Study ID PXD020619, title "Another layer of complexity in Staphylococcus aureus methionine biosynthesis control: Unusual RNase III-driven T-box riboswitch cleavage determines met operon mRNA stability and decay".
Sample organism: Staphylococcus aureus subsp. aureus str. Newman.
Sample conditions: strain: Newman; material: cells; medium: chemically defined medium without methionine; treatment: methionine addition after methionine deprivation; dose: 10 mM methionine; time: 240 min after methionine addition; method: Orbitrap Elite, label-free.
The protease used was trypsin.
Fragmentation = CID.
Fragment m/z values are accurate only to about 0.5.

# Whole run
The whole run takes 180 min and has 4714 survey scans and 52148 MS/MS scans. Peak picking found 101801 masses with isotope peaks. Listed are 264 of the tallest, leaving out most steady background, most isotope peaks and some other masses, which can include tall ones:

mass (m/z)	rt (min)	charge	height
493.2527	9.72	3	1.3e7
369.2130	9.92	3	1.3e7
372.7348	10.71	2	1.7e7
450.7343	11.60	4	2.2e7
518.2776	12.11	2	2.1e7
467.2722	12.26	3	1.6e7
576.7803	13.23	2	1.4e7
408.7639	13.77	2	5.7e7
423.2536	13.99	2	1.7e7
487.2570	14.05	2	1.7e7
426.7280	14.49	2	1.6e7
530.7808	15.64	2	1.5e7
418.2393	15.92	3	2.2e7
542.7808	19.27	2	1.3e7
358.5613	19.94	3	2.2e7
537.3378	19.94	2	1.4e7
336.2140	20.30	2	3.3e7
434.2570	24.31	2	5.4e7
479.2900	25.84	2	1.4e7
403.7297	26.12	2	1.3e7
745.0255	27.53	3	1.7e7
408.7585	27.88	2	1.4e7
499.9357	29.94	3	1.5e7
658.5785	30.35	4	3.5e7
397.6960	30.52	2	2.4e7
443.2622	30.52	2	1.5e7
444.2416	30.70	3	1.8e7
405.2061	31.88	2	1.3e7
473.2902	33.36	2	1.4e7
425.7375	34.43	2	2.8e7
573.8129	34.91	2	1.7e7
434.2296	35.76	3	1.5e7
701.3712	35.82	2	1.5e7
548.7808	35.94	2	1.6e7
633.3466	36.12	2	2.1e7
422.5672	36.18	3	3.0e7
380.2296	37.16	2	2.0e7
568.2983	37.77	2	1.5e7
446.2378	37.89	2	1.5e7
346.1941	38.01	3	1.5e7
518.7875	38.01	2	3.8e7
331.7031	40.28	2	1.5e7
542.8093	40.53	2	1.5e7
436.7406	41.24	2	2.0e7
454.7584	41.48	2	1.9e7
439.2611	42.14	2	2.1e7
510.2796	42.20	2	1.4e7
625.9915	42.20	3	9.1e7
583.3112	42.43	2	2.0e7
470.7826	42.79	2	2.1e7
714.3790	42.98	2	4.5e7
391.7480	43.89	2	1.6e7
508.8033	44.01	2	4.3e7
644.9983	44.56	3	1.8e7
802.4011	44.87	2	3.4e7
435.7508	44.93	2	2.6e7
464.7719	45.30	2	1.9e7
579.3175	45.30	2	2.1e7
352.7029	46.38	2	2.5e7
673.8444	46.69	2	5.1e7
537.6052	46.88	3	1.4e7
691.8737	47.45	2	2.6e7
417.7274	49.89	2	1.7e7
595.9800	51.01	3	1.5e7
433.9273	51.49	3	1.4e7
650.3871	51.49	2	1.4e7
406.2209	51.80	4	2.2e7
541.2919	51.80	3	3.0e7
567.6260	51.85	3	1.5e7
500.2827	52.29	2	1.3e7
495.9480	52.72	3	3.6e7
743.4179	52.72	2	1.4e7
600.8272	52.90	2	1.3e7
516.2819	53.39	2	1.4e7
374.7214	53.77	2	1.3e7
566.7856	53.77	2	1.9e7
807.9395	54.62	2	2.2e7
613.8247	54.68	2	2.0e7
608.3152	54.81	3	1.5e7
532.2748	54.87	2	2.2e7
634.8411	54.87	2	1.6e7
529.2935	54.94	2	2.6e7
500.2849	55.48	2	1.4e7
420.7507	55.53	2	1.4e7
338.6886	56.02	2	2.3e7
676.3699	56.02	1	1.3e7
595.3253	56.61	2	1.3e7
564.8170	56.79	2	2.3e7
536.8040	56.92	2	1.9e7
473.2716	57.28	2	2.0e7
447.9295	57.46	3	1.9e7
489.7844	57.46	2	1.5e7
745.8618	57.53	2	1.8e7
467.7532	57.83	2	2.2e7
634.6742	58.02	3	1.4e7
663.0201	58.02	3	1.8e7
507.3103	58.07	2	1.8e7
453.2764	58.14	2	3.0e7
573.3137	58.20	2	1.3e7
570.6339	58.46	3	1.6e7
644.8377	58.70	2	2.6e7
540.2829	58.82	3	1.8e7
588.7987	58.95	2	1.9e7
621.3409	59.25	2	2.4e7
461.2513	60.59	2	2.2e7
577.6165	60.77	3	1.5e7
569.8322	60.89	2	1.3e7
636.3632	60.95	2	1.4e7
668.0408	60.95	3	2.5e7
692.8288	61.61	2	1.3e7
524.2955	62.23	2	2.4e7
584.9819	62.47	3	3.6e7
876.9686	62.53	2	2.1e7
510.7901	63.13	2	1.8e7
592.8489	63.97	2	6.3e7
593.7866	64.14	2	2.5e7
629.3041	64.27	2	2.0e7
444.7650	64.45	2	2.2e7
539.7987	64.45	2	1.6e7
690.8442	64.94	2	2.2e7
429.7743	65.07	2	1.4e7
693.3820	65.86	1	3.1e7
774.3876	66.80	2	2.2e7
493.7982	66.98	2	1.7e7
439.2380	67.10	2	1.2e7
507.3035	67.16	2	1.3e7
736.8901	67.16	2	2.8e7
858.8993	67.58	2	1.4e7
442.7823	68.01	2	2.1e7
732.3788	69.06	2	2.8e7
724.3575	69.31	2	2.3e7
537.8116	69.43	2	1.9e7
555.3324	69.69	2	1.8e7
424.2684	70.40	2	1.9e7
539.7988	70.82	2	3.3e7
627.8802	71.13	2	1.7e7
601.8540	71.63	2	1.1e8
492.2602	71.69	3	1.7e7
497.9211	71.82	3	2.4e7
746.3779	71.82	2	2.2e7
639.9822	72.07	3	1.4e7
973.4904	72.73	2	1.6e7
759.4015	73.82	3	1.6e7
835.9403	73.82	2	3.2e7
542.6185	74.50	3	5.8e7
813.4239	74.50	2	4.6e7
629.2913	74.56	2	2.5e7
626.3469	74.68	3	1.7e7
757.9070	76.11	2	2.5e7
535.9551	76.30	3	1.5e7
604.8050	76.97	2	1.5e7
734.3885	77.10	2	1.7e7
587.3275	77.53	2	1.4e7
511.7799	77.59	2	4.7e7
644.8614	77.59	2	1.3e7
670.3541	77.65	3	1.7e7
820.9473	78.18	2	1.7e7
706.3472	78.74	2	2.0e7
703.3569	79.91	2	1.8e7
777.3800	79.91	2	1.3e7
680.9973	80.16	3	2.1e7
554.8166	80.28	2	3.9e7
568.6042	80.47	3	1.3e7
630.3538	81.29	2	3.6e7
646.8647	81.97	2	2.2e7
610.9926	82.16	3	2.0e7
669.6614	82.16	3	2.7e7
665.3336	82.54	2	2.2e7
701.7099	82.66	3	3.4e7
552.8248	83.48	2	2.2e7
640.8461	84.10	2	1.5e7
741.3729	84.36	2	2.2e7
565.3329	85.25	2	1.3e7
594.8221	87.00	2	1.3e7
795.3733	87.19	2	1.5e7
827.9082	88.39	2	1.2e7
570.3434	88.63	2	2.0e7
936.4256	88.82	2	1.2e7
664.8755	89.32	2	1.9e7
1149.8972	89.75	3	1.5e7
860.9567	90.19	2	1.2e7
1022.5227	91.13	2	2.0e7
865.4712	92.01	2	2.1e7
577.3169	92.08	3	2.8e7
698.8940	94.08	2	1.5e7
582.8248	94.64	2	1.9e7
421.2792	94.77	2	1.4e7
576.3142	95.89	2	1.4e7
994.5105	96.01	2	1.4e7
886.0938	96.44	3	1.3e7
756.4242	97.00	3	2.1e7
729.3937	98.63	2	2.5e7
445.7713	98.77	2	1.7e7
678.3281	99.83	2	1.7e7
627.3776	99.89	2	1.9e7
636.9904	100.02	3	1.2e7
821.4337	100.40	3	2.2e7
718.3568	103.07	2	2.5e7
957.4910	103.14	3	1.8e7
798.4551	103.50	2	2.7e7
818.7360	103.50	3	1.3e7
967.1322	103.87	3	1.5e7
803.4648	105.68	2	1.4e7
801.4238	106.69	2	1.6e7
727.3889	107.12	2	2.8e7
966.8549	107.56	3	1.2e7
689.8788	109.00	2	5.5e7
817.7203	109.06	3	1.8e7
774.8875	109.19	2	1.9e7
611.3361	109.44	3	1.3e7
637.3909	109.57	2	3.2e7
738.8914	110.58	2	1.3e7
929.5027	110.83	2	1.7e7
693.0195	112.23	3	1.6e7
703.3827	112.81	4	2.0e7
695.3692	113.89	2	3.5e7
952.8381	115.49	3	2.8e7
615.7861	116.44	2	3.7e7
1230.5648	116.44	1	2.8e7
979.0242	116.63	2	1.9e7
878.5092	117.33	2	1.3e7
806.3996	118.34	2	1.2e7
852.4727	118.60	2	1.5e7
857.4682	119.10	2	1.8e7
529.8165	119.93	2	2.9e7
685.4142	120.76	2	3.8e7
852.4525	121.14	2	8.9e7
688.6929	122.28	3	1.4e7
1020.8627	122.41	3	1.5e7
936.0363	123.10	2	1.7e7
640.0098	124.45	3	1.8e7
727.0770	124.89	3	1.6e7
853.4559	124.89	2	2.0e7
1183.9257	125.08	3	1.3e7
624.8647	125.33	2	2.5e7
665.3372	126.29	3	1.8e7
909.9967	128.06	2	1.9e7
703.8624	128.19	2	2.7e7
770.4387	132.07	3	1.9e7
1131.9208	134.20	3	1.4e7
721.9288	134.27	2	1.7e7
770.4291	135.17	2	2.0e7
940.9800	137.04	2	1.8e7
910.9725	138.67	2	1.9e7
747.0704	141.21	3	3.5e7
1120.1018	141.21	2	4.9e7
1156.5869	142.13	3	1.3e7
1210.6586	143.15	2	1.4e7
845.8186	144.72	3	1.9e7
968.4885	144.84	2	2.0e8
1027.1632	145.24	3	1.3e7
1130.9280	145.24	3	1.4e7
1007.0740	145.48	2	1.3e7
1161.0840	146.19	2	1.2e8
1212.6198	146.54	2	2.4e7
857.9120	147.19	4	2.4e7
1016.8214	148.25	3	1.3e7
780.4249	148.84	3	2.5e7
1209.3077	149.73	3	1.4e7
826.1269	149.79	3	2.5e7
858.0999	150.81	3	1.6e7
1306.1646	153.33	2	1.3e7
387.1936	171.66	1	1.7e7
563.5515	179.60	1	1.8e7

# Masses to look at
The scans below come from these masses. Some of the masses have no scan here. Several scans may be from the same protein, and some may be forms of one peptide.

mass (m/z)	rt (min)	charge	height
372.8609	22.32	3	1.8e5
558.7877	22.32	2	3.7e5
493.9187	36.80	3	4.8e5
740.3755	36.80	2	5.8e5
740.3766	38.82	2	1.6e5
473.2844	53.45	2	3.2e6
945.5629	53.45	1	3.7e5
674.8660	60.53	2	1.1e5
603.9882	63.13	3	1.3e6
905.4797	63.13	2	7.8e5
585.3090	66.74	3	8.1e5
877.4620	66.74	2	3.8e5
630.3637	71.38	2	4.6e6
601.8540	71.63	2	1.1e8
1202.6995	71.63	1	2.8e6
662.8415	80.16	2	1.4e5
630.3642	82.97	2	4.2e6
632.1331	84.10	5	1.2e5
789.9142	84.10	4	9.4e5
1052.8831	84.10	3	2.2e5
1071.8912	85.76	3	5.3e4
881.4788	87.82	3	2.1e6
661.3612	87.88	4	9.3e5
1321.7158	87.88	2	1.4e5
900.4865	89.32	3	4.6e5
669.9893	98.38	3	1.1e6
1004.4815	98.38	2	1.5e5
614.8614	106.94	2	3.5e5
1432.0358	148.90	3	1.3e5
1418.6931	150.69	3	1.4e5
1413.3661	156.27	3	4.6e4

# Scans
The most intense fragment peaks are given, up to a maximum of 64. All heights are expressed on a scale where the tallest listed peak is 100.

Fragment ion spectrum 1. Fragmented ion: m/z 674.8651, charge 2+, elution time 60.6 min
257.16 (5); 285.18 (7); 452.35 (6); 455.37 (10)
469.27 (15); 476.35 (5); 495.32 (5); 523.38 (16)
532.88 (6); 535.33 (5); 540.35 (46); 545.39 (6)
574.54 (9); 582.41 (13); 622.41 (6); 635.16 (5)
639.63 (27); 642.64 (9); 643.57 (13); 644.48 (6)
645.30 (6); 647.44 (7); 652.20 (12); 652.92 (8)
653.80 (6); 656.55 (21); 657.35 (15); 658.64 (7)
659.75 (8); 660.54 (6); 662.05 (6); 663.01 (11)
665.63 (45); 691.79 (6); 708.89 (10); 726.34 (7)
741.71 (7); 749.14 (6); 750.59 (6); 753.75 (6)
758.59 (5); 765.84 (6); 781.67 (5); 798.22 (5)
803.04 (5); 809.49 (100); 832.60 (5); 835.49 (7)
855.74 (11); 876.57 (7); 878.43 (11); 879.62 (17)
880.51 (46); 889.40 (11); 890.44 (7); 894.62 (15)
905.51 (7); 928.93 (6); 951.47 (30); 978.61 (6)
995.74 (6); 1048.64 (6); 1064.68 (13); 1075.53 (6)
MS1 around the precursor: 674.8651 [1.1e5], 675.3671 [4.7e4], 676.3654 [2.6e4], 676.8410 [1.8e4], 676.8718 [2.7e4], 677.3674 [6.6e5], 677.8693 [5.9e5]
Assignments:
| m/z | ion |
|---|---|
| 455.37 | y4 |
| 809.49 | y8 |
| 880.51 | y9 |
| 951.47 | y10 |
| 476.35 | y10++ |
| 1064.68 | y11 |
| 532.88 | y11++ |
| 582.41 | y12++ |
| 285.18 | b3 |
| 469.27 | b5 |
| 540.35 | b6 |
| 781.67 | b9 |
| 894.62 | b10 |
| 995.74 | b11 |
| 452.35 | b5-NH3 |
| 523.38 | b6-NH3 |
| 876.57 | b10-H2O |
| 978.61 | b11-NH3 |
| 665.63 | p-H2O++ |
ID: GQVLAAPGSITPHT
Confidence: 99%
Protein: Elongation factor Tu (tuf, A6QEK0)

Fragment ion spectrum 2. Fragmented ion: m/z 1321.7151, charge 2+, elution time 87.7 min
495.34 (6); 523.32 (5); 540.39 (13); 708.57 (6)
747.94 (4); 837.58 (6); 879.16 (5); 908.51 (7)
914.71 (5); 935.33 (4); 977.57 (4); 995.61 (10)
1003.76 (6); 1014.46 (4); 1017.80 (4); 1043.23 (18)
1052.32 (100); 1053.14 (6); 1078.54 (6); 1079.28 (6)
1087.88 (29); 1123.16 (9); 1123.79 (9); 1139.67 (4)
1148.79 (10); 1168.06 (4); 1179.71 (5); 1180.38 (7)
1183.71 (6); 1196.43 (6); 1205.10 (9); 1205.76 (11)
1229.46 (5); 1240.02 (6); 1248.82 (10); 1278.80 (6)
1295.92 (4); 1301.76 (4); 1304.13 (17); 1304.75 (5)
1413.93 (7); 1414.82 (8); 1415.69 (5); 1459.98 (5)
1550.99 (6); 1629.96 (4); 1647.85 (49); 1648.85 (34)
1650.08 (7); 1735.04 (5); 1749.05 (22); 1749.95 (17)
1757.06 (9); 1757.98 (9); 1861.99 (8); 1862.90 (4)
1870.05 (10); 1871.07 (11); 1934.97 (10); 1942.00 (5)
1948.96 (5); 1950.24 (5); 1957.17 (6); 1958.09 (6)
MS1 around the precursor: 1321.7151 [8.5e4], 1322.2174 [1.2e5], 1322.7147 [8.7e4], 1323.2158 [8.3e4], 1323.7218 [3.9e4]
Against scan 1, the neutral mass is about 1293.70 Da heavier. The peaks in common include scan 1's b6 and b11. Moved by the same mass, divided by the ion's charge: scan 1's y4 to 1749.05 (y15 here), y10++ to 1123.16 (y21++ here), y11++ to 1179.71 (y22++ here).
Assignments:
| m/z | ion |
|---|---|
| 708.57 | y6 |
| 837.58 | y7 |
| 908.51 | y8 |
| 1183.71 | y10 |
| 1413.93 | y12 |
| 1550.99 | y13 |
| 1647.85 | y14 |
| 1749.05 | y15 |
| 1861.99 | y16 |
| 1948.96 | y17 |
| 1003.76 | y18++ |
| 1052.32 | y19++ |
| 1087.88 | y20++ |
| 1123.16 | y21++ |
| 1179.71 | y22++ |
| 540.39 | b6 |
| 995.61 | b11 |
| 1459.98 | b15 |
| 1735.04 | b17 |
| 1934.97 | b19 |
| 1148.79 | b22++ |
| 1205.10 | b23++ |
| 1248.82 | b24++ |
| 1629.96 | y14-H2O |
| 1043.23 | y19-H2O++ |
| 523.32 | b6-NH3 |
| 977.57 | b11-H2O |
| 1414.82 | y12 iso1 |
| 1648.85 | y14 iso1 |
| 1749.95 | y15 iso1 |
| 1862.90 | y16 iso1 |
ID: GQVLAAPGSITPHTEFKAEVYVLSK
Confidence: 99%
Protein: Elongation factor Tu (tuf, A6QEK0)

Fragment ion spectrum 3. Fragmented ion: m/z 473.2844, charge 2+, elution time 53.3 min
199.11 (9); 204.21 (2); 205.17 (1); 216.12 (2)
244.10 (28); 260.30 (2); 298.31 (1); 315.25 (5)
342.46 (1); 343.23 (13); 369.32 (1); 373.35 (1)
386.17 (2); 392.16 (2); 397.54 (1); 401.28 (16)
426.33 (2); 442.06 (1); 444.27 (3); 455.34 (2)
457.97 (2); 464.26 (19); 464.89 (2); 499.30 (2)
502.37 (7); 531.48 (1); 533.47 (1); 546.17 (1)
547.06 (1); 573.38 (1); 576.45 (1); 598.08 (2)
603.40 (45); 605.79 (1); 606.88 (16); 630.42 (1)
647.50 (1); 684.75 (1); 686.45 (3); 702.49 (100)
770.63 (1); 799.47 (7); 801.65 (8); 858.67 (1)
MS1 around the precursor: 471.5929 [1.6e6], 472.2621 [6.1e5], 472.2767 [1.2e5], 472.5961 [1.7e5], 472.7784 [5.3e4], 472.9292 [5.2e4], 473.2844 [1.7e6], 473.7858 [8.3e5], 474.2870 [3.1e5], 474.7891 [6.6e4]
Assignments:
| m/z | ion |
|---|---|
| 502.37 | y4 |
| 603.40 | y5 |
| 702.49 | y6 |
| 801.65 | y7 |
| 401.28 | y7++ |
| 244.10 | b3 |
| 343.23 | b4 |
| 444.27 | b5 |
| 686.45 | b7 |
| 799.47 | b8 |
| 315.25 | a4 |
| 464.26 | p-H2O++ |
ID: SGVVTEIIK
Confidence: 99%
Protein: Elongation factor Tu (tuf, A6QEK0)

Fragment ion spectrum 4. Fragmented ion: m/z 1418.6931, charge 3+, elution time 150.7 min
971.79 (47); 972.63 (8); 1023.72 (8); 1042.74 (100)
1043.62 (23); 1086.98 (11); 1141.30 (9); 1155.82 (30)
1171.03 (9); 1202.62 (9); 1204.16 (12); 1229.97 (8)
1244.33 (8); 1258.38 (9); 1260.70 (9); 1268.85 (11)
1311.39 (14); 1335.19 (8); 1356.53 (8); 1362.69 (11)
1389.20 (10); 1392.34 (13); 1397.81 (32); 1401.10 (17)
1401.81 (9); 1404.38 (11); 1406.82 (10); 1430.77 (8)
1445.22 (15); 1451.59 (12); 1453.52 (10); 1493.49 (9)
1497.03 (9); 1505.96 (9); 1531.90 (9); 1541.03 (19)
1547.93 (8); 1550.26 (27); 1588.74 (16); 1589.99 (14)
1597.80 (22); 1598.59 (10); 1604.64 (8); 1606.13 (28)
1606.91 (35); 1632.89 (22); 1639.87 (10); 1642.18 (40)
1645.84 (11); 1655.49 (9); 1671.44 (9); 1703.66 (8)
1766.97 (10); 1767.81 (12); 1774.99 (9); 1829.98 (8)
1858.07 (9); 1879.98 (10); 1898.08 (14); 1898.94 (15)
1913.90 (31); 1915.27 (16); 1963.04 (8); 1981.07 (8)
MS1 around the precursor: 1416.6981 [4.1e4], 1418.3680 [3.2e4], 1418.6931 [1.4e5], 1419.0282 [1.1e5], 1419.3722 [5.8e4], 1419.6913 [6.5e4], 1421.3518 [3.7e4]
Assignments:
| m/z | ion |
|---|---|
| 971.79 | y9 |
| 1042.74 | y10 |
| 1155.82 | y11 |
| 1268.85 | y12 |
| 1397.81 | y13 |
| 1497.03 | y14 |
| 1858.07 | y17 |
| 1023.72 | b10 |
| 1766.97 | b17 |
| 1913.90 | b18 |
| 1550.26 | b29++ |
| 1606.91 | b30++ |
| 1642.18 | b31++ |
| 1981.07 | b38-H2O++ |
| 1597.80 | y15 or b30-H2O++ |
| 972.63 | y9 iso1 |
| 1043.62 | y10 iso1 |
| 1767.81 | b17 iso1 |
ID: TTDVTGVVHLPEGTEMVM[Oxidation]PGDN[Deamidated]VEMTVELIAPIAIEDGTR
Confidence: 55%
Runners-up: TTDVTGVVHLPEGTEM[Oxidation]VMPGDN[Deamidated]VEMTVELIAPIAIEDGTR - 20%
Protein: Elongation factor Tu (tuf, A6QEK0), if the peptide is right

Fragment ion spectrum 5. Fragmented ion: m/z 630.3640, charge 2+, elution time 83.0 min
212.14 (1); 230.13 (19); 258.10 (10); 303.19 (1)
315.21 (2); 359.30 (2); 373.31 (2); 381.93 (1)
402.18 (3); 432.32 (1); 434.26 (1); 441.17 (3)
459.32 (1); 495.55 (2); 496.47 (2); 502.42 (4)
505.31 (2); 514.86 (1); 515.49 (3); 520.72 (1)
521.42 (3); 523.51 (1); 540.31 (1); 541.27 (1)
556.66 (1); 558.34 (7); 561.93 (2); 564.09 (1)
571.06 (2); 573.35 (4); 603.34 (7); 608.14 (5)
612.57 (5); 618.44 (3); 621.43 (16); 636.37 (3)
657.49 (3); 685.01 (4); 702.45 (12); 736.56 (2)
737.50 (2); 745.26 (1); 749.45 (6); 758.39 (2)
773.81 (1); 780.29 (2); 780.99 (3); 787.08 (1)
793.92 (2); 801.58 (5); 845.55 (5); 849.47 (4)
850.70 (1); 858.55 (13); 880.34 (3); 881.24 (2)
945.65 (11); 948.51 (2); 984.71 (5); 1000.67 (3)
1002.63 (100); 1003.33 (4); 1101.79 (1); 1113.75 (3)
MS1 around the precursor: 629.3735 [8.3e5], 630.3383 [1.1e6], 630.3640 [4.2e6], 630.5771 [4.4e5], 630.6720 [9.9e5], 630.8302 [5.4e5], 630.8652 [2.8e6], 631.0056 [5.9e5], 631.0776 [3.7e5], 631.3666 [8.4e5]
Compared with scan 3, this peptide measures about 314.16 Da heavier. Shared peaks include that scan's y4, y5, y6 and y7. Shifted by that mass: scan 3's b3 to 558.34 (b6 here), b4 to 657.49 (b7 here), b7 to 1000.67 (b10 here), b8 to 1113.75 (b11 here).
Assignments:
| m/z | ion |
|---|---|
| 502.42 | y4 |
| 603.34 | y5 |
| 702.45 | y6 |
| 801.58 | y7 |
| 858.55 | y8 |
| 945.65 | y9 |
| 1002.63 | y10 |
| 258.10 | b2 |
| 315.21 | b3 |
| 402.18 | b4 |
| 558.34 | b6 |
| 657.49 | b7 |
| 1000.67 | b10 |
| 1113.75 | b11 |
| 984.71 | y10-H2O |
| 441.17 | b5-H2O |
| 230.13 | a2 |
| 621.43 | p-H2O++ |
ID: [Carbamidomethyl]-TVGSGVVTEIIK
Confidence: 70%
Protein: Elongation factor Tu (tuf, A6QEK0), if the peptide is right

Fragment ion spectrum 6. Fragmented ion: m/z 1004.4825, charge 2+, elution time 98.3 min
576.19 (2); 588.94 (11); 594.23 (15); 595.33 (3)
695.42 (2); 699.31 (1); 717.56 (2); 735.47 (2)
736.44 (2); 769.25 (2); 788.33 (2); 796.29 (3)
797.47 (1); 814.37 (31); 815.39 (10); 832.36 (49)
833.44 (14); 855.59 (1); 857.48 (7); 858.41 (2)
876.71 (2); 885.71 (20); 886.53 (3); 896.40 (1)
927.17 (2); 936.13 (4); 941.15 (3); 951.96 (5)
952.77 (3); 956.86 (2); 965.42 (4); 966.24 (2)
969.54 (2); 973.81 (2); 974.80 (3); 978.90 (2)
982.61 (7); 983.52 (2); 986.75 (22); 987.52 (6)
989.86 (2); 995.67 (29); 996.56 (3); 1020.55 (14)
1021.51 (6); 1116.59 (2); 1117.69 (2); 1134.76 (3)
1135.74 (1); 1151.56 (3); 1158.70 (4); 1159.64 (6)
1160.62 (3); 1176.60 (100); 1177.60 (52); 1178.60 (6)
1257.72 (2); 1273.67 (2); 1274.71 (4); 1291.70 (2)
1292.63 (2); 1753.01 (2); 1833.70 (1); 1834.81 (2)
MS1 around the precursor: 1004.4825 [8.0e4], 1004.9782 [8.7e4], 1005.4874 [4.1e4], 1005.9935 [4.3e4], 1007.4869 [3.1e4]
Assignments:
| m/z | ion |
|---|---|
| 857.48 | y6 |
| 1176.60 | y8 |
| 588.94 | y8++ |
| 1291.70 | y9 |
| 885.71 | y13++ |
| 936.13 | y14++ |
| 832.36 | b7 |
| 1151.56 | b9 |
| 1158.70 | y8-H2O |
| 1159.64 | y8-NH3 |
| 1273.67 | y9-H2O |
| 1274.71 | y9-NH3 |
| 814.37 | b7-H2O |
| 995.67 | p-H2O++ |
| 833.44 | b7 iso1 |
| 858.41 | y6 iso1 |
| 1160.62 | y8-NH3 iso1 |
| 1177.60 | y8 iso1 |
| 1292.63 | y9 iso1 |
ID: HTPFFSN[Deamidated]YRPQFYFR
Confidence: 99%
Protein: Elongation factor Tu (tuf, A6QEK0)

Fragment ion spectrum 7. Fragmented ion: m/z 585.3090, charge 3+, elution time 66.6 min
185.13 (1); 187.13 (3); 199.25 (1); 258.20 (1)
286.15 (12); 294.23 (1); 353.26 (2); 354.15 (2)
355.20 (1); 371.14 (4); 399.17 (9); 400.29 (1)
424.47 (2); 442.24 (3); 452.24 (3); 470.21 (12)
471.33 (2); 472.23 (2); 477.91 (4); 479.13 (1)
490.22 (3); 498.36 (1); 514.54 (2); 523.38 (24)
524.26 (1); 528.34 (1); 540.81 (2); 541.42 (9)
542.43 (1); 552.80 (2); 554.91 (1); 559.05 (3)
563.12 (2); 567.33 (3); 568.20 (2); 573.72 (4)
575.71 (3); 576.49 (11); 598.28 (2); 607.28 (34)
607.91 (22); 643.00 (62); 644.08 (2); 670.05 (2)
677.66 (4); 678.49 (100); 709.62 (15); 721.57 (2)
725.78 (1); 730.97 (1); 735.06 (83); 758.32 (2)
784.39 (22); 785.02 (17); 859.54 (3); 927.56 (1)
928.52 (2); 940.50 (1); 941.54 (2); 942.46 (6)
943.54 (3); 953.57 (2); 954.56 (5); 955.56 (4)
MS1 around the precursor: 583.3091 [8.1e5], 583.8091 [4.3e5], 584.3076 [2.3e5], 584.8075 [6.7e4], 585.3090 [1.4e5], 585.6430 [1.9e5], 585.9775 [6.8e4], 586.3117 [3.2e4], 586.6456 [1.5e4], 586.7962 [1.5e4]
Compared with scan 2, the neutral mass is about 888.51 Da lighter. Shifted by that mass, divided by the ion's charge: scan 2's y18++ to 559.05 (y10++ here), y21++ to 678.49 (y13++ here), y22++ to 735.06 (y14++ here).
Assignments:
| m/z | ion |
|---|---|
| 859.54 | y7 |
| 559.05 | y10++ |
| 607.28 | y11++ |
| 643.00 | y12++ |
| 678.49 | y13++ |
| 735.06 | y14++ |
| 784.39 | y15++ |
| 187.13 | b2 |
| 286.15 | b3 |
| 399.17 | b4 |
| 470.21 | b5 |
| 541.42 | b6 |
| 954.56 | y8-H2O |
| 477.91 | y8-H2O++ |
| 598.28 | y11-H2O++ |
| 452.24 | b5-H2O |
| 442.24 | a5 |
| 523.38 | y15+++ or b6-H2O |
| 400.29 | b4 iso1 |
| 471.33 | b5 iso1 |
| 542.43 | b6 iso1 |
ID: GQ[Deamidated]VLAAPGSITPHTEFK
Confidence: 98%
Protein: Elongation factor Tu (tuf, A6QEK0)

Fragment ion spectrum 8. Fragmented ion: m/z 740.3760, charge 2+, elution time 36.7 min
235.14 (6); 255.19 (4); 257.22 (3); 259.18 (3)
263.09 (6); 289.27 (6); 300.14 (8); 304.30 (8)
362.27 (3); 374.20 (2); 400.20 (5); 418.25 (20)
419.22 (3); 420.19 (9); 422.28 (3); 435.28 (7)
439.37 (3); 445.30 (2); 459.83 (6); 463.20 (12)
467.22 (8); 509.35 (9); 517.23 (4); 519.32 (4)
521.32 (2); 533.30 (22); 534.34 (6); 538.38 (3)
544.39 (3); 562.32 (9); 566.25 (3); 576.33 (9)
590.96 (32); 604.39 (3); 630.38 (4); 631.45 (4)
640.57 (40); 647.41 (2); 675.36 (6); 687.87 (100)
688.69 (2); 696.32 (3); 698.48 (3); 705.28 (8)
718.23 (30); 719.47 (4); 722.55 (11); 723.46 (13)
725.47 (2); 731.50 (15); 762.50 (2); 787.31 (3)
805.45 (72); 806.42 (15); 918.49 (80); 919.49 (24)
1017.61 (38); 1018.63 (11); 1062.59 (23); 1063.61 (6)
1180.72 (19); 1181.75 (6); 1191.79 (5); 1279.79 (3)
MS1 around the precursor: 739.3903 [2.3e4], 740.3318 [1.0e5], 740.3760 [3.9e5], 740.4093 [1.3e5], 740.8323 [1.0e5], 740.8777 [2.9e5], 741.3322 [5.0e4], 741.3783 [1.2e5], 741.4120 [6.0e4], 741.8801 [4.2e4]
Assignments:
| m/z | ion |
|---|---|
| 289.27 | y3 |
| 418.25 | y4 |
| 533.30 | y5 |
| 718.23 | y6 |
| 805.45 | y7 |
| 918.49 | y8 |
| 459.83 | y8++ |
| 1017.61 | y9 |
| 509.35 | y9++ |
| 1180.72 | y10 |
| 590.96 | y10++ |
| 1279.79 | y11 |
| 640.57 | y11++ |
| 705.28 | y12++ |
| 300.14 | b3 |
| 463.20 | b4 |
| 562.32 | b5 |
| 675.36 | b6 |
| 762.50 | b7 |
| 1062.59 | b9 |
| 400.20 | y4-H2O |
| 445.30 | b4-H2O |
| 544.39 | b5-H2O |
| 435.28 | a4 |
| 647.41 | a6 |
| 731.50 | p-H2O++ |
| 419.22 | y4 iso1 |
| 806.42 | y7 iso1 |
| 919.49 | y8 iso1 |
| 1018.63 | y9 iso1 |
| 1063.61 | b9 iso1 |
| 1181.75 | y10 iso1 |
ID: AEVYVLSK[Carbamidomethyl]DEGGR
Confidence: 90%
Protein: Elongation factor Tu (tuf, A6QEK0)

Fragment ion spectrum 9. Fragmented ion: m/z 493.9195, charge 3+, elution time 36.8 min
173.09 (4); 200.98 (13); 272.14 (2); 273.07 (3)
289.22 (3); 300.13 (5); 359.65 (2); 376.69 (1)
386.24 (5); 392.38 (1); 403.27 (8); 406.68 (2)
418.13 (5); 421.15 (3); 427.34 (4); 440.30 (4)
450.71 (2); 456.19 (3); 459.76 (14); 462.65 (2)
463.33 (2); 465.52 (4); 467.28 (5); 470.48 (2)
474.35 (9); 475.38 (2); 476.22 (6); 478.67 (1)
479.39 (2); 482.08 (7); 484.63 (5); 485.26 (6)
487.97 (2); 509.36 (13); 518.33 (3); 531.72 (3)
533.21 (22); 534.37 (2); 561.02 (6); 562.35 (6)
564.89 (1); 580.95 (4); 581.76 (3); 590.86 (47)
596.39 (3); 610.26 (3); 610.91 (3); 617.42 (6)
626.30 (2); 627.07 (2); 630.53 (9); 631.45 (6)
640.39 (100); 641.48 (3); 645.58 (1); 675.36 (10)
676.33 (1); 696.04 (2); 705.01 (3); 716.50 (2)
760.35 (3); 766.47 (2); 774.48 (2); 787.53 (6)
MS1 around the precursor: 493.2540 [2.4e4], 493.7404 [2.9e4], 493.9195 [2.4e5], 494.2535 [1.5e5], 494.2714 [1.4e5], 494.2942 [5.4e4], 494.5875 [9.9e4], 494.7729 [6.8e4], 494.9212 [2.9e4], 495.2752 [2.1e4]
The same neutral mass as scan 8, in a different charge state and at about the same time. Recurring here: scan 8's b6, y3, y4, y5, y8++, y9++, y10++ and y11++.
Assignments:
| m/z | ion |
|---|---|
| 289.22 | y3 |
| 418.13 | y4 |
| 533.21 | y5 |
| 359.65 | y6++ |
| 403.27 | y7++ |
| 459.76 | y8++ |
| 509.36 | y9++ |
| 590.86 | y10++ |
| 640.39 | y11++ |
| 200.98 | b2 |
| 300.13 | b3 |
| 463.33 | b4 |
| 562.35 | b5 |
| 675.36 | b6 |
| 474.35 | b8++ |
| 531.72 | b9++ |
| 596.39 | b10++ |
| 173.09 | a2 |
| 534.37 | y5 iso1 |
| 676.33 | b6 iso1 |
ID: AEVYVLSK[Carbamidomethyl]DEGGR
Confidence: 90%
Protein: Elongation factor Tu (tuf, A6QEK0)

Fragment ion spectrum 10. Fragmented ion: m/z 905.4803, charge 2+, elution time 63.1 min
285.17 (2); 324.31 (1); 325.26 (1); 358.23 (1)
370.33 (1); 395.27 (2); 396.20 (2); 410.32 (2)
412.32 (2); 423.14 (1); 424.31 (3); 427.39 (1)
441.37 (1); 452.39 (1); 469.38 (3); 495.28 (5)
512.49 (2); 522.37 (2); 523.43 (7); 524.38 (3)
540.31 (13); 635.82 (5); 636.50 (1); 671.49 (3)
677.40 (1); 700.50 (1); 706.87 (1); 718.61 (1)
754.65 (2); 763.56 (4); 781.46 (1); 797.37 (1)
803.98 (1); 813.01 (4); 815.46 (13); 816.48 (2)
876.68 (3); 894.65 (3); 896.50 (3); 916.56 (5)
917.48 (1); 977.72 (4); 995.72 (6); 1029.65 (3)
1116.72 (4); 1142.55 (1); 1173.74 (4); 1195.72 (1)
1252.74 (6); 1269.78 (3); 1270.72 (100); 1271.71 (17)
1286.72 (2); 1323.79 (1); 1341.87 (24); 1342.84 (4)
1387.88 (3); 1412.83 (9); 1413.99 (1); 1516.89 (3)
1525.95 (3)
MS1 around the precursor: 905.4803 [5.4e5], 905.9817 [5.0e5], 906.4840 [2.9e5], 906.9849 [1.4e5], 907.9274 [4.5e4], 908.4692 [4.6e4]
Compared with scan 1, this peptide measures about 461.23 Da heavier. Shared peaks include scan 1's b5, b6, b10 and b11. Moved by the same mass: that scan's y4 to 916.56 (y7 here), y8 to 1270.72 (y11 here), y9 to 1341.87 (y12 here), y10 to 1412.83 (y13 here), y11 to 1525.95 (y14 here).
Assignments:
| m/z | ion |
|---|---|
| 524.38 | y4 |
| 815.46 | y6 |
| 916.56 | y7 |
| 1029.65 | y8 |
| 1116.72 | y9 |
| 1173.74 | y10 |
| 1270.72 | y11 |
| 1341.87 | y12 |
| 671.49 | y12++ |
| 1412.83 | y13 |
| 1525.95 | y14 |
| 813.01 | y15++ |
| 469.38 | b5 |
| 540.31 | b6 |
| 894.65 | b10 |
| 995.72 | b11 |
| 1286.72 | b13 |
| 1387.88 | b14 |
| 1516.89 | b15 |
| 1252.74 | y11-H2O |
| 452.39 | b5-NH3 |
| 522.37 | b6-H2O |
| 523.43 | b6-NH3 |
| 876.68 | b10-H2O |
| 977.72 | b11-H2O |
| 1269.78 | b13-NH3 |
| 512.49 | a6 |
| 896.50 | p-H2O++ |
| 816.48 | y6 iso1 |
| 917.48 | y7 iso1 |
| 1271.71 | y11 iso1 |
| 1342.84 | y12 iso1 |
| 1413.99 | y13 iso1 |
ID: GQVLAAPGSITPH[Carbamidomethyl]TEFK
Confidence: 90%
Protein: Elongation factor Tu (tuf, A6QEK0)

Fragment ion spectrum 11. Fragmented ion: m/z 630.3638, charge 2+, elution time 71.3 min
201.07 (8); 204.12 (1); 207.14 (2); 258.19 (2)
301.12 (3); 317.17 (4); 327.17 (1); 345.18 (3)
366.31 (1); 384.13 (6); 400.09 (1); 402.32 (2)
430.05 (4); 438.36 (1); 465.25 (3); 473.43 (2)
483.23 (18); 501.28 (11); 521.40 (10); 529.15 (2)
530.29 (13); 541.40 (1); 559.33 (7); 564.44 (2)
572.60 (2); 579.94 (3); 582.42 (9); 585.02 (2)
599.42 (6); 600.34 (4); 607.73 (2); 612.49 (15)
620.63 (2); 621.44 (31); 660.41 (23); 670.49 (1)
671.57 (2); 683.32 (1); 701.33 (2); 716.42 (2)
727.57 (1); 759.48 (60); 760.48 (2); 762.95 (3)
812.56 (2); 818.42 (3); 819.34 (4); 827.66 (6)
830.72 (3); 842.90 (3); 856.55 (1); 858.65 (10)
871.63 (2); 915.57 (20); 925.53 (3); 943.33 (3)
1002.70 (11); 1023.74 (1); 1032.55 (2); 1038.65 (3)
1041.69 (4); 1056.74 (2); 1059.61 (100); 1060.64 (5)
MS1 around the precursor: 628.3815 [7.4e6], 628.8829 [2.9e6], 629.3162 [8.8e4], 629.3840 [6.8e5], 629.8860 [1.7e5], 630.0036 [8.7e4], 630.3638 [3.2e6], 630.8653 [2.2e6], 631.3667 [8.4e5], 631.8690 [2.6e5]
Assignments: none
ID: unidentified

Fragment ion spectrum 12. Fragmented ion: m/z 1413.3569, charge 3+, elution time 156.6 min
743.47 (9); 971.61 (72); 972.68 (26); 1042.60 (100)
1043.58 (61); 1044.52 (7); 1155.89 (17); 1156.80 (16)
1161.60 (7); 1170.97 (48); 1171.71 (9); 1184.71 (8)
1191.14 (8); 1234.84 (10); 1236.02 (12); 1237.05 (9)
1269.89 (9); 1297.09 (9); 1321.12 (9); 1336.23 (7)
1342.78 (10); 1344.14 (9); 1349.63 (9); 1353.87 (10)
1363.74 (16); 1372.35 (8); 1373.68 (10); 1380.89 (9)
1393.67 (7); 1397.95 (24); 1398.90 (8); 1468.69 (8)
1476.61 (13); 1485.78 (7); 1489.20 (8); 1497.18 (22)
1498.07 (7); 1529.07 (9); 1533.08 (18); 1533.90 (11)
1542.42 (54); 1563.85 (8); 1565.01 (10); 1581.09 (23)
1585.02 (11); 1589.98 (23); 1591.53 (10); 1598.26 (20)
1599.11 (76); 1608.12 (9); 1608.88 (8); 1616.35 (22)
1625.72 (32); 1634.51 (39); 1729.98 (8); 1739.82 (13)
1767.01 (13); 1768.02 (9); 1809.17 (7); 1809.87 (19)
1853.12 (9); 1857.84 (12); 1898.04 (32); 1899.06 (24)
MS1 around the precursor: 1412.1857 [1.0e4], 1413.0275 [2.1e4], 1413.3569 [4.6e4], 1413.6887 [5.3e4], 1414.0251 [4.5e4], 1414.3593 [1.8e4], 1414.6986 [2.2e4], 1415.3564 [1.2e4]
Assignments:
| m/z | ion |
|---|---|
| 971.61 | y9 |
| 1042.60 | y10 |
| 1155.89 | y11 |
| 1397.95 | y13 |
| 1497.18 | y14 |
| 1170.97 | y22++ |
| 1767.01 | b17 |
| 1898.04 | b18 |
| 1191.14 | b23++ |
| 1321.12 | b25++ |
| 1485.78 | b28++ |
| 1542.42 | b29++ |
| 1599.11 | b30++ |
| 1634.51 | b31++ |
| 1739.82 | b33++ |
| 743.47 | y7-H2O |
| 1380.89 | y13-NH3 |
| 1581.09 | y15-NH3 |
| 1589.98 | b30-H2O++ |
| 1625.72 | b31-H2O++ |
| 972.68 | y9 iso1 |
| 1043.58 | y10 iso1 |
| 1398.90 | y13 iso1 |
| 1498.07 | y14 iso1 |
| 1768.02 | b17 iso1 |
| 1899.06 | b18 iso1 |
ID: TTDVTGVVHLPEGTEMVMPGDN[Deamidated]VEMTVELIAPIAIEDGTR
Confidence: 70%
Protein: Elongation factor Tu (tuf, A6QEK0), if the peptide is right

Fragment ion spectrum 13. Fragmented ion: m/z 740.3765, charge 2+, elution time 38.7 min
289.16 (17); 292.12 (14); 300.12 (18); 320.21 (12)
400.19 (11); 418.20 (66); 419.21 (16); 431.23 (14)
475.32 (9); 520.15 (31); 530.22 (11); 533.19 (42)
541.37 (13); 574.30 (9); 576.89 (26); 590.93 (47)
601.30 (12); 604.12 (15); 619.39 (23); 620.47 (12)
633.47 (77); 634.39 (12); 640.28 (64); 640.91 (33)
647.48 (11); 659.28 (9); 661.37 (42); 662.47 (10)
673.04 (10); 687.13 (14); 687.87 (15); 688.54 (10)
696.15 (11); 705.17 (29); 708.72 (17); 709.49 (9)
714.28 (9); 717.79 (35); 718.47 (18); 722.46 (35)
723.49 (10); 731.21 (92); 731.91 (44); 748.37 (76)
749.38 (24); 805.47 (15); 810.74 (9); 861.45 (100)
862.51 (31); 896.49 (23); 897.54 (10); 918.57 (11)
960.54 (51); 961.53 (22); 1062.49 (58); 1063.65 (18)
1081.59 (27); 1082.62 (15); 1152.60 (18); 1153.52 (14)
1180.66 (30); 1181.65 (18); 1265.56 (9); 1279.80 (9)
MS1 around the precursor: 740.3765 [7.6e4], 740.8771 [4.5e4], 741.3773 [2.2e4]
Assignments: none
ID: not identified

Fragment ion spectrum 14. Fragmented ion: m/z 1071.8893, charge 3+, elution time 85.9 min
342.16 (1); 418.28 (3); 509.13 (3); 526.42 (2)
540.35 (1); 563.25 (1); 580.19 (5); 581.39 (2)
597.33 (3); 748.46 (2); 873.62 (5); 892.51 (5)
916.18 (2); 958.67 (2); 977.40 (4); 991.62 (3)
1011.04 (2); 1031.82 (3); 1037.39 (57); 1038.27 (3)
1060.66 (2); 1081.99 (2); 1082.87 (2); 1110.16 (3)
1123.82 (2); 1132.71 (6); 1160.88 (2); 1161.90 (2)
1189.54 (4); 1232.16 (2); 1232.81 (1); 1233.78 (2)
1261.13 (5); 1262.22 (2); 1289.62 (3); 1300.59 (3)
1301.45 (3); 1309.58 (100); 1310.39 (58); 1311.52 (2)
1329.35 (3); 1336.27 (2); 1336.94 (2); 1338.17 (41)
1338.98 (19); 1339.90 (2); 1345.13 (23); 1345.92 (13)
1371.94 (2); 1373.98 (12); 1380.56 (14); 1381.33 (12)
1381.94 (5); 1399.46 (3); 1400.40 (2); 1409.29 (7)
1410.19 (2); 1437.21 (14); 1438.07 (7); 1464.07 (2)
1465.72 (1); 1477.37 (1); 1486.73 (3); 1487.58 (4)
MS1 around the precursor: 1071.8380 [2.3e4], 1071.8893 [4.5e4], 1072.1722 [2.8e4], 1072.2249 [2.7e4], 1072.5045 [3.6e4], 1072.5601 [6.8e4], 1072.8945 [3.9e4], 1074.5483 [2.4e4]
Assignments:
| m/z | ion |
|---|---|
| 418.28 | y4 |
| 1309.58 | y24++ |
| 1345.13 | y25++ |
| 1380.56 | y26++ |
| 1437.21 | y27++ |
| 526.42 | b5 |
| 597.33 | b6 |
| 1233.78 | b23++ |
| 1037.39 | b20-H2O++ |
ID: [Carbamidomethyl]-GQVLAAPGSITPHTEFKAEVYVLSKDEGGR
Confidence: 25%
Protein: Elongation factor Tu (tuf, A6QEK0), if the peptide is right

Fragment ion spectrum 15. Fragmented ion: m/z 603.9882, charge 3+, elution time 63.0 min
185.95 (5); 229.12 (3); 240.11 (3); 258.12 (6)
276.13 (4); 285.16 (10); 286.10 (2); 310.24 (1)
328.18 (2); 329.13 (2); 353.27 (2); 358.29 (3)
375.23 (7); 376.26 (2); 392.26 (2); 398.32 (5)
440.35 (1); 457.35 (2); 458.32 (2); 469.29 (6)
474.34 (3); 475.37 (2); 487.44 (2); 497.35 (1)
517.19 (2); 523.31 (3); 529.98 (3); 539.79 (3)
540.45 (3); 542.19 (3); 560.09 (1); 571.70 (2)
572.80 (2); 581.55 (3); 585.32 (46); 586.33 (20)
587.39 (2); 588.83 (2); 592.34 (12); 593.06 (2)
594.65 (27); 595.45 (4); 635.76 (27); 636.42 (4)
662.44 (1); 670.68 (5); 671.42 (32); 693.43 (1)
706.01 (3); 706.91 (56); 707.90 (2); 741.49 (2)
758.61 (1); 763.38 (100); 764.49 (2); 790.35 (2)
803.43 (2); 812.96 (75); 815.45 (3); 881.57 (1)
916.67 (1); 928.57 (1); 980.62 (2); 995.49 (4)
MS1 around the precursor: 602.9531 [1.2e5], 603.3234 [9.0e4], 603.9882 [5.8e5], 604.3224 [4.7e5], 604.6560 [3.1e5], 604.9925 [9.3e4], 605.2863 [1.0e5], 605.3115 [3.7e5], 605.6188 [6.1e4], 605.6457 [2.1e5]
Assignments:
| m/z | ion |
|---|---|
| 815.45 | y6 |
| 635.76 | y11++ |
| 671.42 | y12++ |
| 706.91 | y13++ |
| 763.38 | y14++ |
| 812.96 | y15++ |
| 585.32 | y16+++ |
| 185.95 | b2 |
| 285.16 | b3 |
| 398.32 | b4 |
| 469.29 | b5 |
| 540.45 | b6 |
| 995.49 | b11 |
| 276.13 | y2-H2O |
| 523.31 | b6-NH3 |
ID: GQVLAAPGSITPH[Carbamidomethyl]TEFK
Confidence: 45%
Runners-up: GQVLAAPGSITPHTE[Carbamidomethyl]FK - 25%
Protein: Elongation factor Tu (tuf, A6QEK0), if the peptide is right

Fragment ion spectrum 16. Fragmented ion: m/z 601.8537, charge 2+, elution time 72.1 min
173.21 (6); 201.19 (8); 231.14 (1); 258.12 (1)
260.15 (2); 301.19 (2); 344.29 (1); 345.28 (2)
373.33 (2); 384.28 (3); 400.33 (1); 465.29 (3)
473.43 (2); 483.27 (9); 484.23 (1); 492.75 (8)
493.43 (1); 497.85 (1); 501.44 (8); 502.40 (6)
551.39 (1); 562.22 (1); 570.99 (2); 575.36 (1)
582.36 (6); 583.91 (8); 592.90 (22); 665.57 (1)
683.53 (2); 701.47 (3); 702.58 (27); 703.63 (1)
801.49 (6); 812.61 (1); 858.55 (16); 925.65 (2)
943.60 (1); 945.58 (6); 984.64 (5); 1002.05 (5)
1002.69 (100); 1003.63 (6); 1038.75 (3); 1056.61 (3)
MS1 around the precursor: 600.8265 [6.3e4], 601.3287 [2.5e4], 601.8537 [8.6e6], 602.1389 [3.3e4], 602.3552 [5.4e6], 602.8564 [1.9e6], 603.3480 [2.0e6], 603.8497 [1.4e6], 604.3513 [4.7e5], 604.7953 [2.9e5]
Relative to scan 3, this peptide measures about 257.14 Da heavier. Shared peaks include that scan's y4, y6 and y7. Moved by the same mass: that scan's b3 to 501.44 (b6 here), b5 to 701.47 (b8 here), b7 to 943.60 (b10 here), b8 to 1056.61 (b11 here).
Assignments:
| m/z | ion |
|---|---|
| 260.15 | y2 |
| 373.33 | y3 |
| 502.40 | y4 |
| 702.58 | y6 |
| 801.49 | y7 |
| 858.55 | y8 |
| 945.58 | y9 |
| 1002.69 | y10 |
| 201.19 | b2 |
| 345.28 | b4 |
| 501.44 | b6 |
| 701.47 | b8 |
| 943.60 | b10 |
| 1056.61 | b11 |
| 984.64 | y10-H2O |
| 384.28 | b5-H2O |
| 483.27 | b6-H2O |
| 582.36 | b7-H2O |
| 925.65 | b10-H2O |
| 1038.75 | b11-H2O |
| 173.21 | a2 |
| 592.90 | p-H2O++ |
| 484.23 | b6-H2O iso1 |
| 703.63 | y6 iso1 |
| 1003.63 | y10 iso1 |
ID: TVGSGVVTEIIK
Confidence: 99%
Protein: Elongation factor Tu (tuf, A6QEK0)

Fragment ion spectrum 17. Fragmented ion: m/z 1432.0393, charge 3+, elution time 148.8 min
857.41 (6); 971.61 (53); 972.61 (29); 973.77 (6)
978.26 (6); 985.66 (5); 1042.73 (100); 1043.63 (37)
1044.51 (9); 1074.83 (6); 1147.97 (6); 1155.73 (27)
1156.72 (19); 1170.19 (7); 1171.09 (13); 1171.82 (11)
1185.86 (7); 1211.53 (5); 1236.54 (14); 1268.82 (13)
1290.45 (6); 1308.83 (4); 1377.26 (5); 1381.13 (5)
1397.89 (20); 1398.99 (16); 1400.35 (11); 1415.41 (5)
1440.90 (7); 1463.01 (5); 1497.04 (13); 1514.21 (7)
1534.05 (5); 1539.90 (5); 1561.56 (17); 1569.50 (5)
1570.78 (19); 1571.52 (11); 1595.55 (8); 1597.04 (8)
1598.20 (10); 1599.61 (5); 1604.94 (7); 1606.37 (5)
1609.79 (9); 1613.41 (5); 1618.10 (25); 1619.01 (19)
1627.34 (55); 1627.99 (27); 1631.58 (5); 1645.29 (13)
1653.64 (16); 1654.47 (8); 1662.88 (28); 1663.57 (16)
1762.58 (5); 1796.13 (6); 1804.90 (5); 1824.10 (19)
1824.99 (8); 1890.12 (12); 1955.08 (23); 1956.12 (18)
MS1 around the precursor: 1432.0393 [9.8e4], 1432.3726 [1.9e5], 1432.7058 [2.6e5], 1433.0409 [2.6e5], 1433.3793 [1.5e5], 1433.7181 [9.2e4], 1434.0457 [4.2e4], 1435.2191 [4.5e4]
Assignments:
| m/z | ion |
|---|---|
| 971.61 | y9 |
| 1042.73 | y10 |
| 1155.73 | y11 |
| 1268.82 | y12 |
| 1397.89 | y13 |
| 1497.04 | y14 |
| 1171.09 | y22++ |
| 1236.54 | y23++ |
| 1824.10 | b17 |
| 1955.08 | b18 |
| 978.26 | b18++ |
| 1561.56 | b29-H2O++ |
| 1618.10 | b30-H2O++ |
| 1653.64 | b31-H2O++ |
| 972.61 | y9 iso1 |
| 1043.63 | y10 iso1 |
| 1156.72 | y11 iso1 |
| 1398.99 | y13 iso1 |
| 1824.99 | b17 iso1 |
| 1956.12 | b18 iso1 |
ID: [Carbamidomethyl]-TTDVTGVVHLPEGTEMVMPGDNVEMTVELIAPIAIEDGTR
Confidence: 25%
Runners-up: TTDVTGVVH[Carbamidomethyl]LPEGTEMVMPGDNVEMTVELIAPIAIEDGTR - 5%
Protein: Elongation factor Tu (tuf, A6QEK0), if the peptide is right

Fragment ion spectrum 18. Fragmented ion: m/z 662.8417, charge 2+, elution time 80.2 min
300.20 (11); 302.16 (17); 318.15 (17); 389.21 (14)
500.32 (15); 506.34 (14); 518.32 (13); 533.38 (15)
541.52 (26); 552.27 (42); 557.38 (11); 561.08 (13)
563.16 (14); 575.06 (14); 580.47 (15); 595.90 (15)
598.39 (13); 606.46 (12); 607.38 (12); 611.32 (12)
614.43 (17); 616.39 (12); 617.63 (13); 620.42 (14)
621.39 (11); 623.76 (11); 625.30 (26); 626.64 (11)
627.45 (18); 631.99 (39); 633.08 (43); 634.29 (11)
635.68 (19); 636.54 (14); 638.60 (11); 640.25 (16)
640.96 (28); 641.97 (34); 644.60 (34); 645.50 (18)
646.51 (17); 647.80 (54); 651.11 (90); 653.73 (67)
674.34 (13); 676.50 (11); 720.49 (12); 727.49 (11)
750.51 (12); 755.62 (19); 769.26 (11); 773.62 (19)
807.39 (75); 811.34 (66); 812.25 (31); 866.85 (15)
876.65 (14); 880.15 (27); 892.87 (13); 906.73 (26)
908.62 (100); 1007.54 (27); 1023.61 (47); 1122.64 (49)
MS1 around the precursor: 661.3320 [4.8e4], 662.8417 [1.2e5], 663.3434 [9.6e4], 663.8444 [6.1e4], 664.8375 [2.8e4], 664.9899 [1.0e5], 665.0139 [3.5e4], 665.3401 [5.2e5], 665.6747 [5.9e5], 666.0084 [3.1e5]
Assignments:
| m/z | ion |
|---|---|
| 302.16 | y3 |
| 552.27 | y5 |
| 651.11 | y6 |
| 750.51 | y7 |
| 807.39 | y8 |
| 908.62 | y9 |
| 1007.54 | y10 |
| 1122.64 | y11 |
| 318.15 | b3 |
| 518.32 | b5 |
| 674.34 | b7 |
| 773.62 | b8 |
| 1023.61 | b10 |
| 300.20 | b3-H2O |
| 500.32 | b5-H2O |
| 389.21 | a4 |
| 653.73 | p-H2O++ |
ID: TTDVTGVVHLPEG
Confidence: 99%
Protein: Elongation factor Tu (tuf, A6QEK0)

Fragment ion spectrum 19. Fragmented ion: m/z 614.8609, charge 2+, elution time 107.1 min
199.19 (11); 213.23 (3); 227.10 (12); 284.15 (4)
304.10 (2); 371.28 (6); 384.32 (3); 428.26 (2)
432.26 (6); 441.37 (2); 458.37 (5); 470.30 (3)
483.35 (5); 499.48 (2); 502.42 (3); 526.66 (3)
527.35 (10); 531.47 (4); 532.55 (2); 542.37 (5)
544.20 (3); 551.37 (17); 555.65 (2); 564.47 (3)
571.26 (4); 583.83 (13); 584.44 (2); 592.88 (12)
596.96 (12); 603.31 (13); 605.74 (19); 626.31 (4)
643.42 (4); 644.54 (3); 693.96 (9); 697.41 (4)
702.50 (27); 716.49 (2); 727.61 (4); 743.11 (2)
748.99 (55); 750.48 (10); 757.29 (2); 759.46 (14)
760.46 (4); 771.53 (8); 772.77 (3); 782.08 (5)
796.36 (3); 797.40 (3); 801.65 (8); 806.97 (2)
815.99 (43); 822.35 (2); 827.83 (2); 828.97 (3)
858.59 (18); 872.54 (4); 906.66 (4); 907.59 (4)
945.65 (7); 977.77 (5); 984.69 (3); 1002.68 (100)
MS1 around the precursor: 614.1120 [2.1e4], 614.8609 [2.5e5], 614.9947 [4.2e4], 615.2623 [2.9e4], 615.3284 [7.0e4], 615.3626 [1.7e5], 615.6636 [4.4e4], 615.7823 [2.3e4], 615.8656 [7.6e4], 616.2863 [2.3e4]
Relative to scan 16, the neutral mass is about 26.01 Da heavier. The peaks in common include that scan's y4, y6, y7, y8, y9 and y10. Shifted by that mass: that scan's b2 to 227.10, b4 to 371.28, b6 to 527.35.
Assignments:
| m/z | ion |
|---|---|
| 502.42 | y4 |
| 603.31 | y5 |
| 702.50 | y6 |
| 801.65 | y7 |
| 858.59 | y8 |
| 945.65 | y9 |
| 1002.68 | y10 |
| 551.37 | y11++ |
| 227.10 | b2 |
| 284.15 | b3 |
| 371.28 | b4 |
| 428.26 | b5 |
| 527.35 | b6 |
| 984.69 | y10-H2O |
| 199.19 | a2 |
| 605.74 | p-H2O++ |
ID: [Delta:H(2)C(2)]-TVGSGVVTEIIK
Confidence: 85%
Protein: Elongation factor Tu (tuf, A6QEK0)

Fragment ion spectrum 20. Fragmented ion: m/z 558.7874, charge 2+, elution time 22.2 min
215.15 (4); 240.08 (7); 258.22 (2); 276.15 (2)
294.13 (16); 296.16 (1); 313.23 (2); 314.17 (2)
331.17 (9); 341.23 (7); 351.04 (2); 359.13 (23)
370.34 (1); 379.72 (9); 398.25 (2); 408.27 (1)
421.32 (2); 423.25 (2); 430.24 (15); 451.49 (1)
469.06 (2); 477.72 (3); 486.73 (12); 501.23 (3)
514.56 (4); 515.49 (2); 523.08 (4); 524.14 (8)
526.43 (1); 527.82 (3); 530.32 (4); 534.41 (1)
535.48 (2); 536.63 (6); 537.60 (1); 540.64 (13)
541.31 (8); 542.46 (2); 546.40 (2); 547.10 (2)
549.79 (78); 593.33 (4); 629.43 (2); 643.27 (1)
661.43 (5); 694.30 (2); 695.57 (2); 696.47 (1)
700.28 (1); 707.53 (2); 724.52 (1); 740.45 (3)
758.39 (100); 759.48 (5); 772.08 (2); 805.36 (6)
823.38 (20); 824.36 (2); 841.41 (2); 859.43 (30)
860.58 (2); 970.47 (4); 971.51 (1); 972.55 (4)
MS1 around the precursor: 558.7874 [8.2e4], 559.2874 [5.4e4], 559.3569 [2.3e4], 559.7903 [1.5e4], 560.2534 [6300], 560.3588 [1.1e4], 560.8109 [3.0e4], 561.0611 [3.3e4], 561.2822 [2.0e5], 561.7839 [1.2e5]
Compared with scan 10, this peptide measures about 693.39 Da lighter. Shared peaks include that scan's y4. Shifted by that mass: scan 10's b13 to 593.33 (b6 here), b15 to 823.38 (b8 here), y9 to 423.25 (y3 here).
Assignments:
| m/z | ion |
|---|---|
| 294.13 | y2 |
| 423.25 | y3 |
| 524.14 | y4 |
| 661.43 | y5 |
| 758.39 | y6 |
| 379.72 | y6++ |
| 859.43 | y7 |
| 430.24 | y7++ |
| 972.55 | y8 |
| 486.73 | y8++ |
| 530.32 | y9++ |
| 258.22 | b3 |
| 359.13 | b4 |
| 593.33 | b6 |
| 823.38 | b8 |
| 970.47 | b9 |
| 740.45 | y6-H2O |
| 841.41 | y7-H2O |
| 240.08 | b3-H2O |
| 341.23 | b4-H2O |
| 805.36 | b8-H2O |
| 331.17 | a4 or y5++ |
| 549.79 | p-H2O++ |
| 759.48 | y6 iso1 |
| 824.36 | b8 iso1 |
| 860.58 | y7 iso1 |
| 971.51 | b9 iso1 |
ID: GSITPHTEFK
Confidence: 99%
Protein: Elongation factor Tu (tuf, A6QEK0)

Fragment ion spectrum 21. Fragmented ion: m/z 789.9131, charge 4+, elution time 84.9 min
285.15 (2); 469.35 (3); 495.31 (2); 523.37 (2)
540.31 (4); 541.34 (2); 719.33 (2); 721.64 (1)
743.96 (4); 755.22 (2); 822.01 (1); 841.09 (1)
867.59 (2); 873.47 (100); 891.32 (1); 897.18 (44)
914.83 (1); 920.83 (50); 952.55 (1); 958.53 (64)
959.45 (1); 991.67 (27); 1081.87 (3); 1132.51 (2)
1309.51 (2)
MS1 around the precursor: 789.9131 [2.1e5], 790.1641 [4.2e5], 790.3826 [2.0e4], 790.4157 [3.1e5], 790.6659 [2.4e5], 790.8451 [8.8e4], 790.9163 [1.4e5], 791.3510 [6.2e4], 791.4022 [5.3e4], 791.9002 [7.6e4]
Relative to scan 1, this peptide measures about 1807.91 Da heavier. The peaks in common include scan 1's b3, b5 and b6.
Assignments:
| m/z | ion |
|---|---|
| 1081.87 | y19++ |
| 1132.51 | y20++ |
| 755.22 | y20+++ |
| 873.47 | y24+++ |
| 897.18 | y25+++ |
| 920.83 | y26+++ |
| 958.53 | y27+++ |
| 991.67 | y28+++ |
| 285.15 | b3 |
| 469.35 | b5 |
| 540.31 | b6 |
| 523.37 | b6-NH3 |
| 541.34 | b6 iso1 |
ID: GQVLAAPGSITPHTEFKAEVYVLSKDEGGR
Confidence: 90%
Protein: Elongation factor Tu (tuf, A6QEK0)

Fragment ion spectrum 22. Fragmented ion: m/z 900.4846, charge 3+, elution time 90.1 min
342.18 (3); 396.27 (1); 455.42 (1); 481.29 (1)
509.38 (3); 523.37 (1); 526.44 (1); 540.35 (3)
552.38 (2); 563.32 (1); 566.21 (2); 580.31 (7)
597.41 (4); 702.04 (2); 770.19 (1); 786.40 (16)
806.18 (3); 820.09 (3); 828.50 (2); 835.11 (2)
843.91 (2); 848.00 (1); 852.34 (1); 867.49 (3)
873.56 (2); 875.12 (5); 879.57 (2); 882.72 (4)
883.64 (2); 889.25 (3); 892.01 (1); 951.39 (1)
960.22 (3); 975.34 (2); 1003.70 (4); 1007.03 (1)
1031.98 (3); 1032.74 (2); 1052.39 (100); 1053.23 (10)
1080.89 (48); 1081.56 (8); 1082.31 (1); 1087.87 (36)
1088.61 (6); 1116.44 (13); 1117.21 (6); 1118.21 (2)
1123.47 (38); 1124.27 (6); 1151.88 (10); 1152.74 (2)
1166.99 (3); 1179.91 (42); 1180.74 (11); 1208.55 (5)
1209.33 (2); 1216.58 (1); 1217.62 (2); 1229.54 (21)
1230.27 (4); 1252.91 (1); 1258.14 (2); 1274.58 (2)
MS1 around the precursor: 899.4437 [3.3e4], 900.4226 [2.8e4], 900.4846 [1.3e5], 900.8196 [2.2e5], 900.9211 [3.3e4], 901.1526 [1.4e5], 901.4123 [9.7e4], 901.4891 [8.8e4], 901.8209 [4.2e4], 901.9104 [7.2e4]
Assignments:
| m/z | ion |
|---|---|
| 875.12 | y15++ |
| 1003.70 | y18++ |
| 1087.87 | y20++ |
| 1123.47 | y21++ |
| 1179.91 | y22++ |
| 1229.54 | y23++ |
| 342.18 | b3 |
| 597.41 | b6 |
| 509.38 | b5-NH3 |
| 580.31 | b6-NH3 |
| 1052.39 | y19++ or b11 |
ID: [Carbamidomethyl]-GQVLAAPGSITPHTEFKAEVYVLSK
Confidence: 35%
Protein: Elongation factor Tu (tuf, A6QEK0), if the peptide is right

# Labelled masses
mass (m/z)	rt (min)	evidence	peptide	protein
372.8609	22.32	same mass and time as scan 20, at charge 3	GSITPHTEFK	tuf
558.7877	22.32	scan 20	GSITPHTEFK	tuf
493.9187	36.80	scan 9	AEVYVLSK[Carbamidomethyl]DEGGR	tuf
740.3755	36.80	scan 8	AEVYVLSK[Carbamidomethyl]DEGGR	tuf
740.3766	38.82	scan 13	not assigned	-
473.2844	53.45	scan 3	SGVVTEIIK	tuf
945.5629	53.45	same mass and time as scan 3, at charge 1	SGVVTEIIK	tuf
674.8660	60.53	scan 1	GQVLAAPGSITPHT	tuf
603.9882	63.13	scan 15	GQVLAAPGSITPH[Carbamidomethyl]TEFK (only a guess)	tuf, if the peptide is right
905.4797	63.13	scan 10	GQVLAAPGSITPH[Carbamidomethyl]TEFK	tuf
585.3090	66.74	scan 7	GQ[Deamidated]VLAAPGSITPHTEFK	tuf
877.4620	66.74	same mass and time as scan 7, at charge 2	GQ[Deamidated]VLAAPGSITPHTEFK	tuf
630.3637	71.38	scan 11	not assigned	-
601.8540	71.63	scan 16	TVGSGVVTEIIK	tuf
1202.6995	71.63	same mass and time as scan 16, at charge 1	TVGSGVVTEIIK	tuf
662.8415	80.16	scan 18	TTDVTGVVHLPEG	tuf
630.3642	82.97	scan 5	[Carbamidomethyl]-TVGSGVVTEIIK (uncertain)	tuf, if the peptide is right
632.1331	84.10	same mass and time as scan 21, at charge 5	GQVLAAPGSITPHTEFKAEVYVLSKDEGGR	tuf
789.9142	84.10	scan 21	GQVLAAPGSITPHTEFKAEVYVLSKDEGGR	tuf
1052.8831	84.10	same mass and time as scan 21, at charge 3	GQVLAAPGSITPHTEFKAEVYVLSKDEGGR	tuf
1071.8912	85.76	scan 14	[Carbamidomethyl]-GQVLAAPGSITPHTEFKAEVYVLSKDEGGR (only a guess)	tuf, if the peptide is right
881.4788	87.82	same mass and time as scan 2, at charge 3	GQVLAAPGSITPHTEFKAEVYVLSK	tuf
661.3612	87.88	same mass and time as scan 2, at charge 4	GQVLAAPGSITPHTEFKAEVYVLSK	tuf
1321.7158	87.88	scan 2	GQVLAAPGSITPHTEFKAEVYVLSK	tuf
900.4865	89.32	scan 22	[Carbamidomethyl]-GQVLAAPGSITPHTEFKAEVYVLSK (only a guess)	tuf, if the peptide is right
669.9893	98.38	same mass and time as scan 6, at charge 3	HTPFFSN[Deamidated]YRPQFYFR	tuf
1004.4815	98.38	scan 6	HTPFFSN[Deamidated]YRPQFYFR	tuf
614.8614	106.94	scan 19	[Delta:H(2)C(2)]-TVGSGVVTEIIK	tuf
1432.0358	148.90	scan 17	[Carbamidomethyl]-TTDVTGVVHLPEGTEMVMPGDNVEMTVELIAPIAIEDGTR (only a guess)	tuf, if the peptide is right
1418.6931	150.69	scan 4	TTDVTGVVHLPEGTEMVM[Oxidation]PGDN[Deamidated]VEMTVELIAPIAIEDGTR (uncertain)	tuf, if the peptide is right
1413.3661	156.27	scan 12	TTDVTGVVHLPEGTEMVMPGDN[Deamidated]VEMTVELIAPIAIEDGTR (uncertain)	tuf, if the peptide is right

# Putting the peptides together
- Scans 1, 2, 3, 6, 7, 8, 9, 10, 16, 18, 19, 20 and 21: 10 peptides of Elongation factor Tu (tuf, A6QEK0). These scans cover residues 290-347 and 383-394 of its 394 residues. Scans 4, 5, 12, 14, 15, 17 and 22 may belong here too.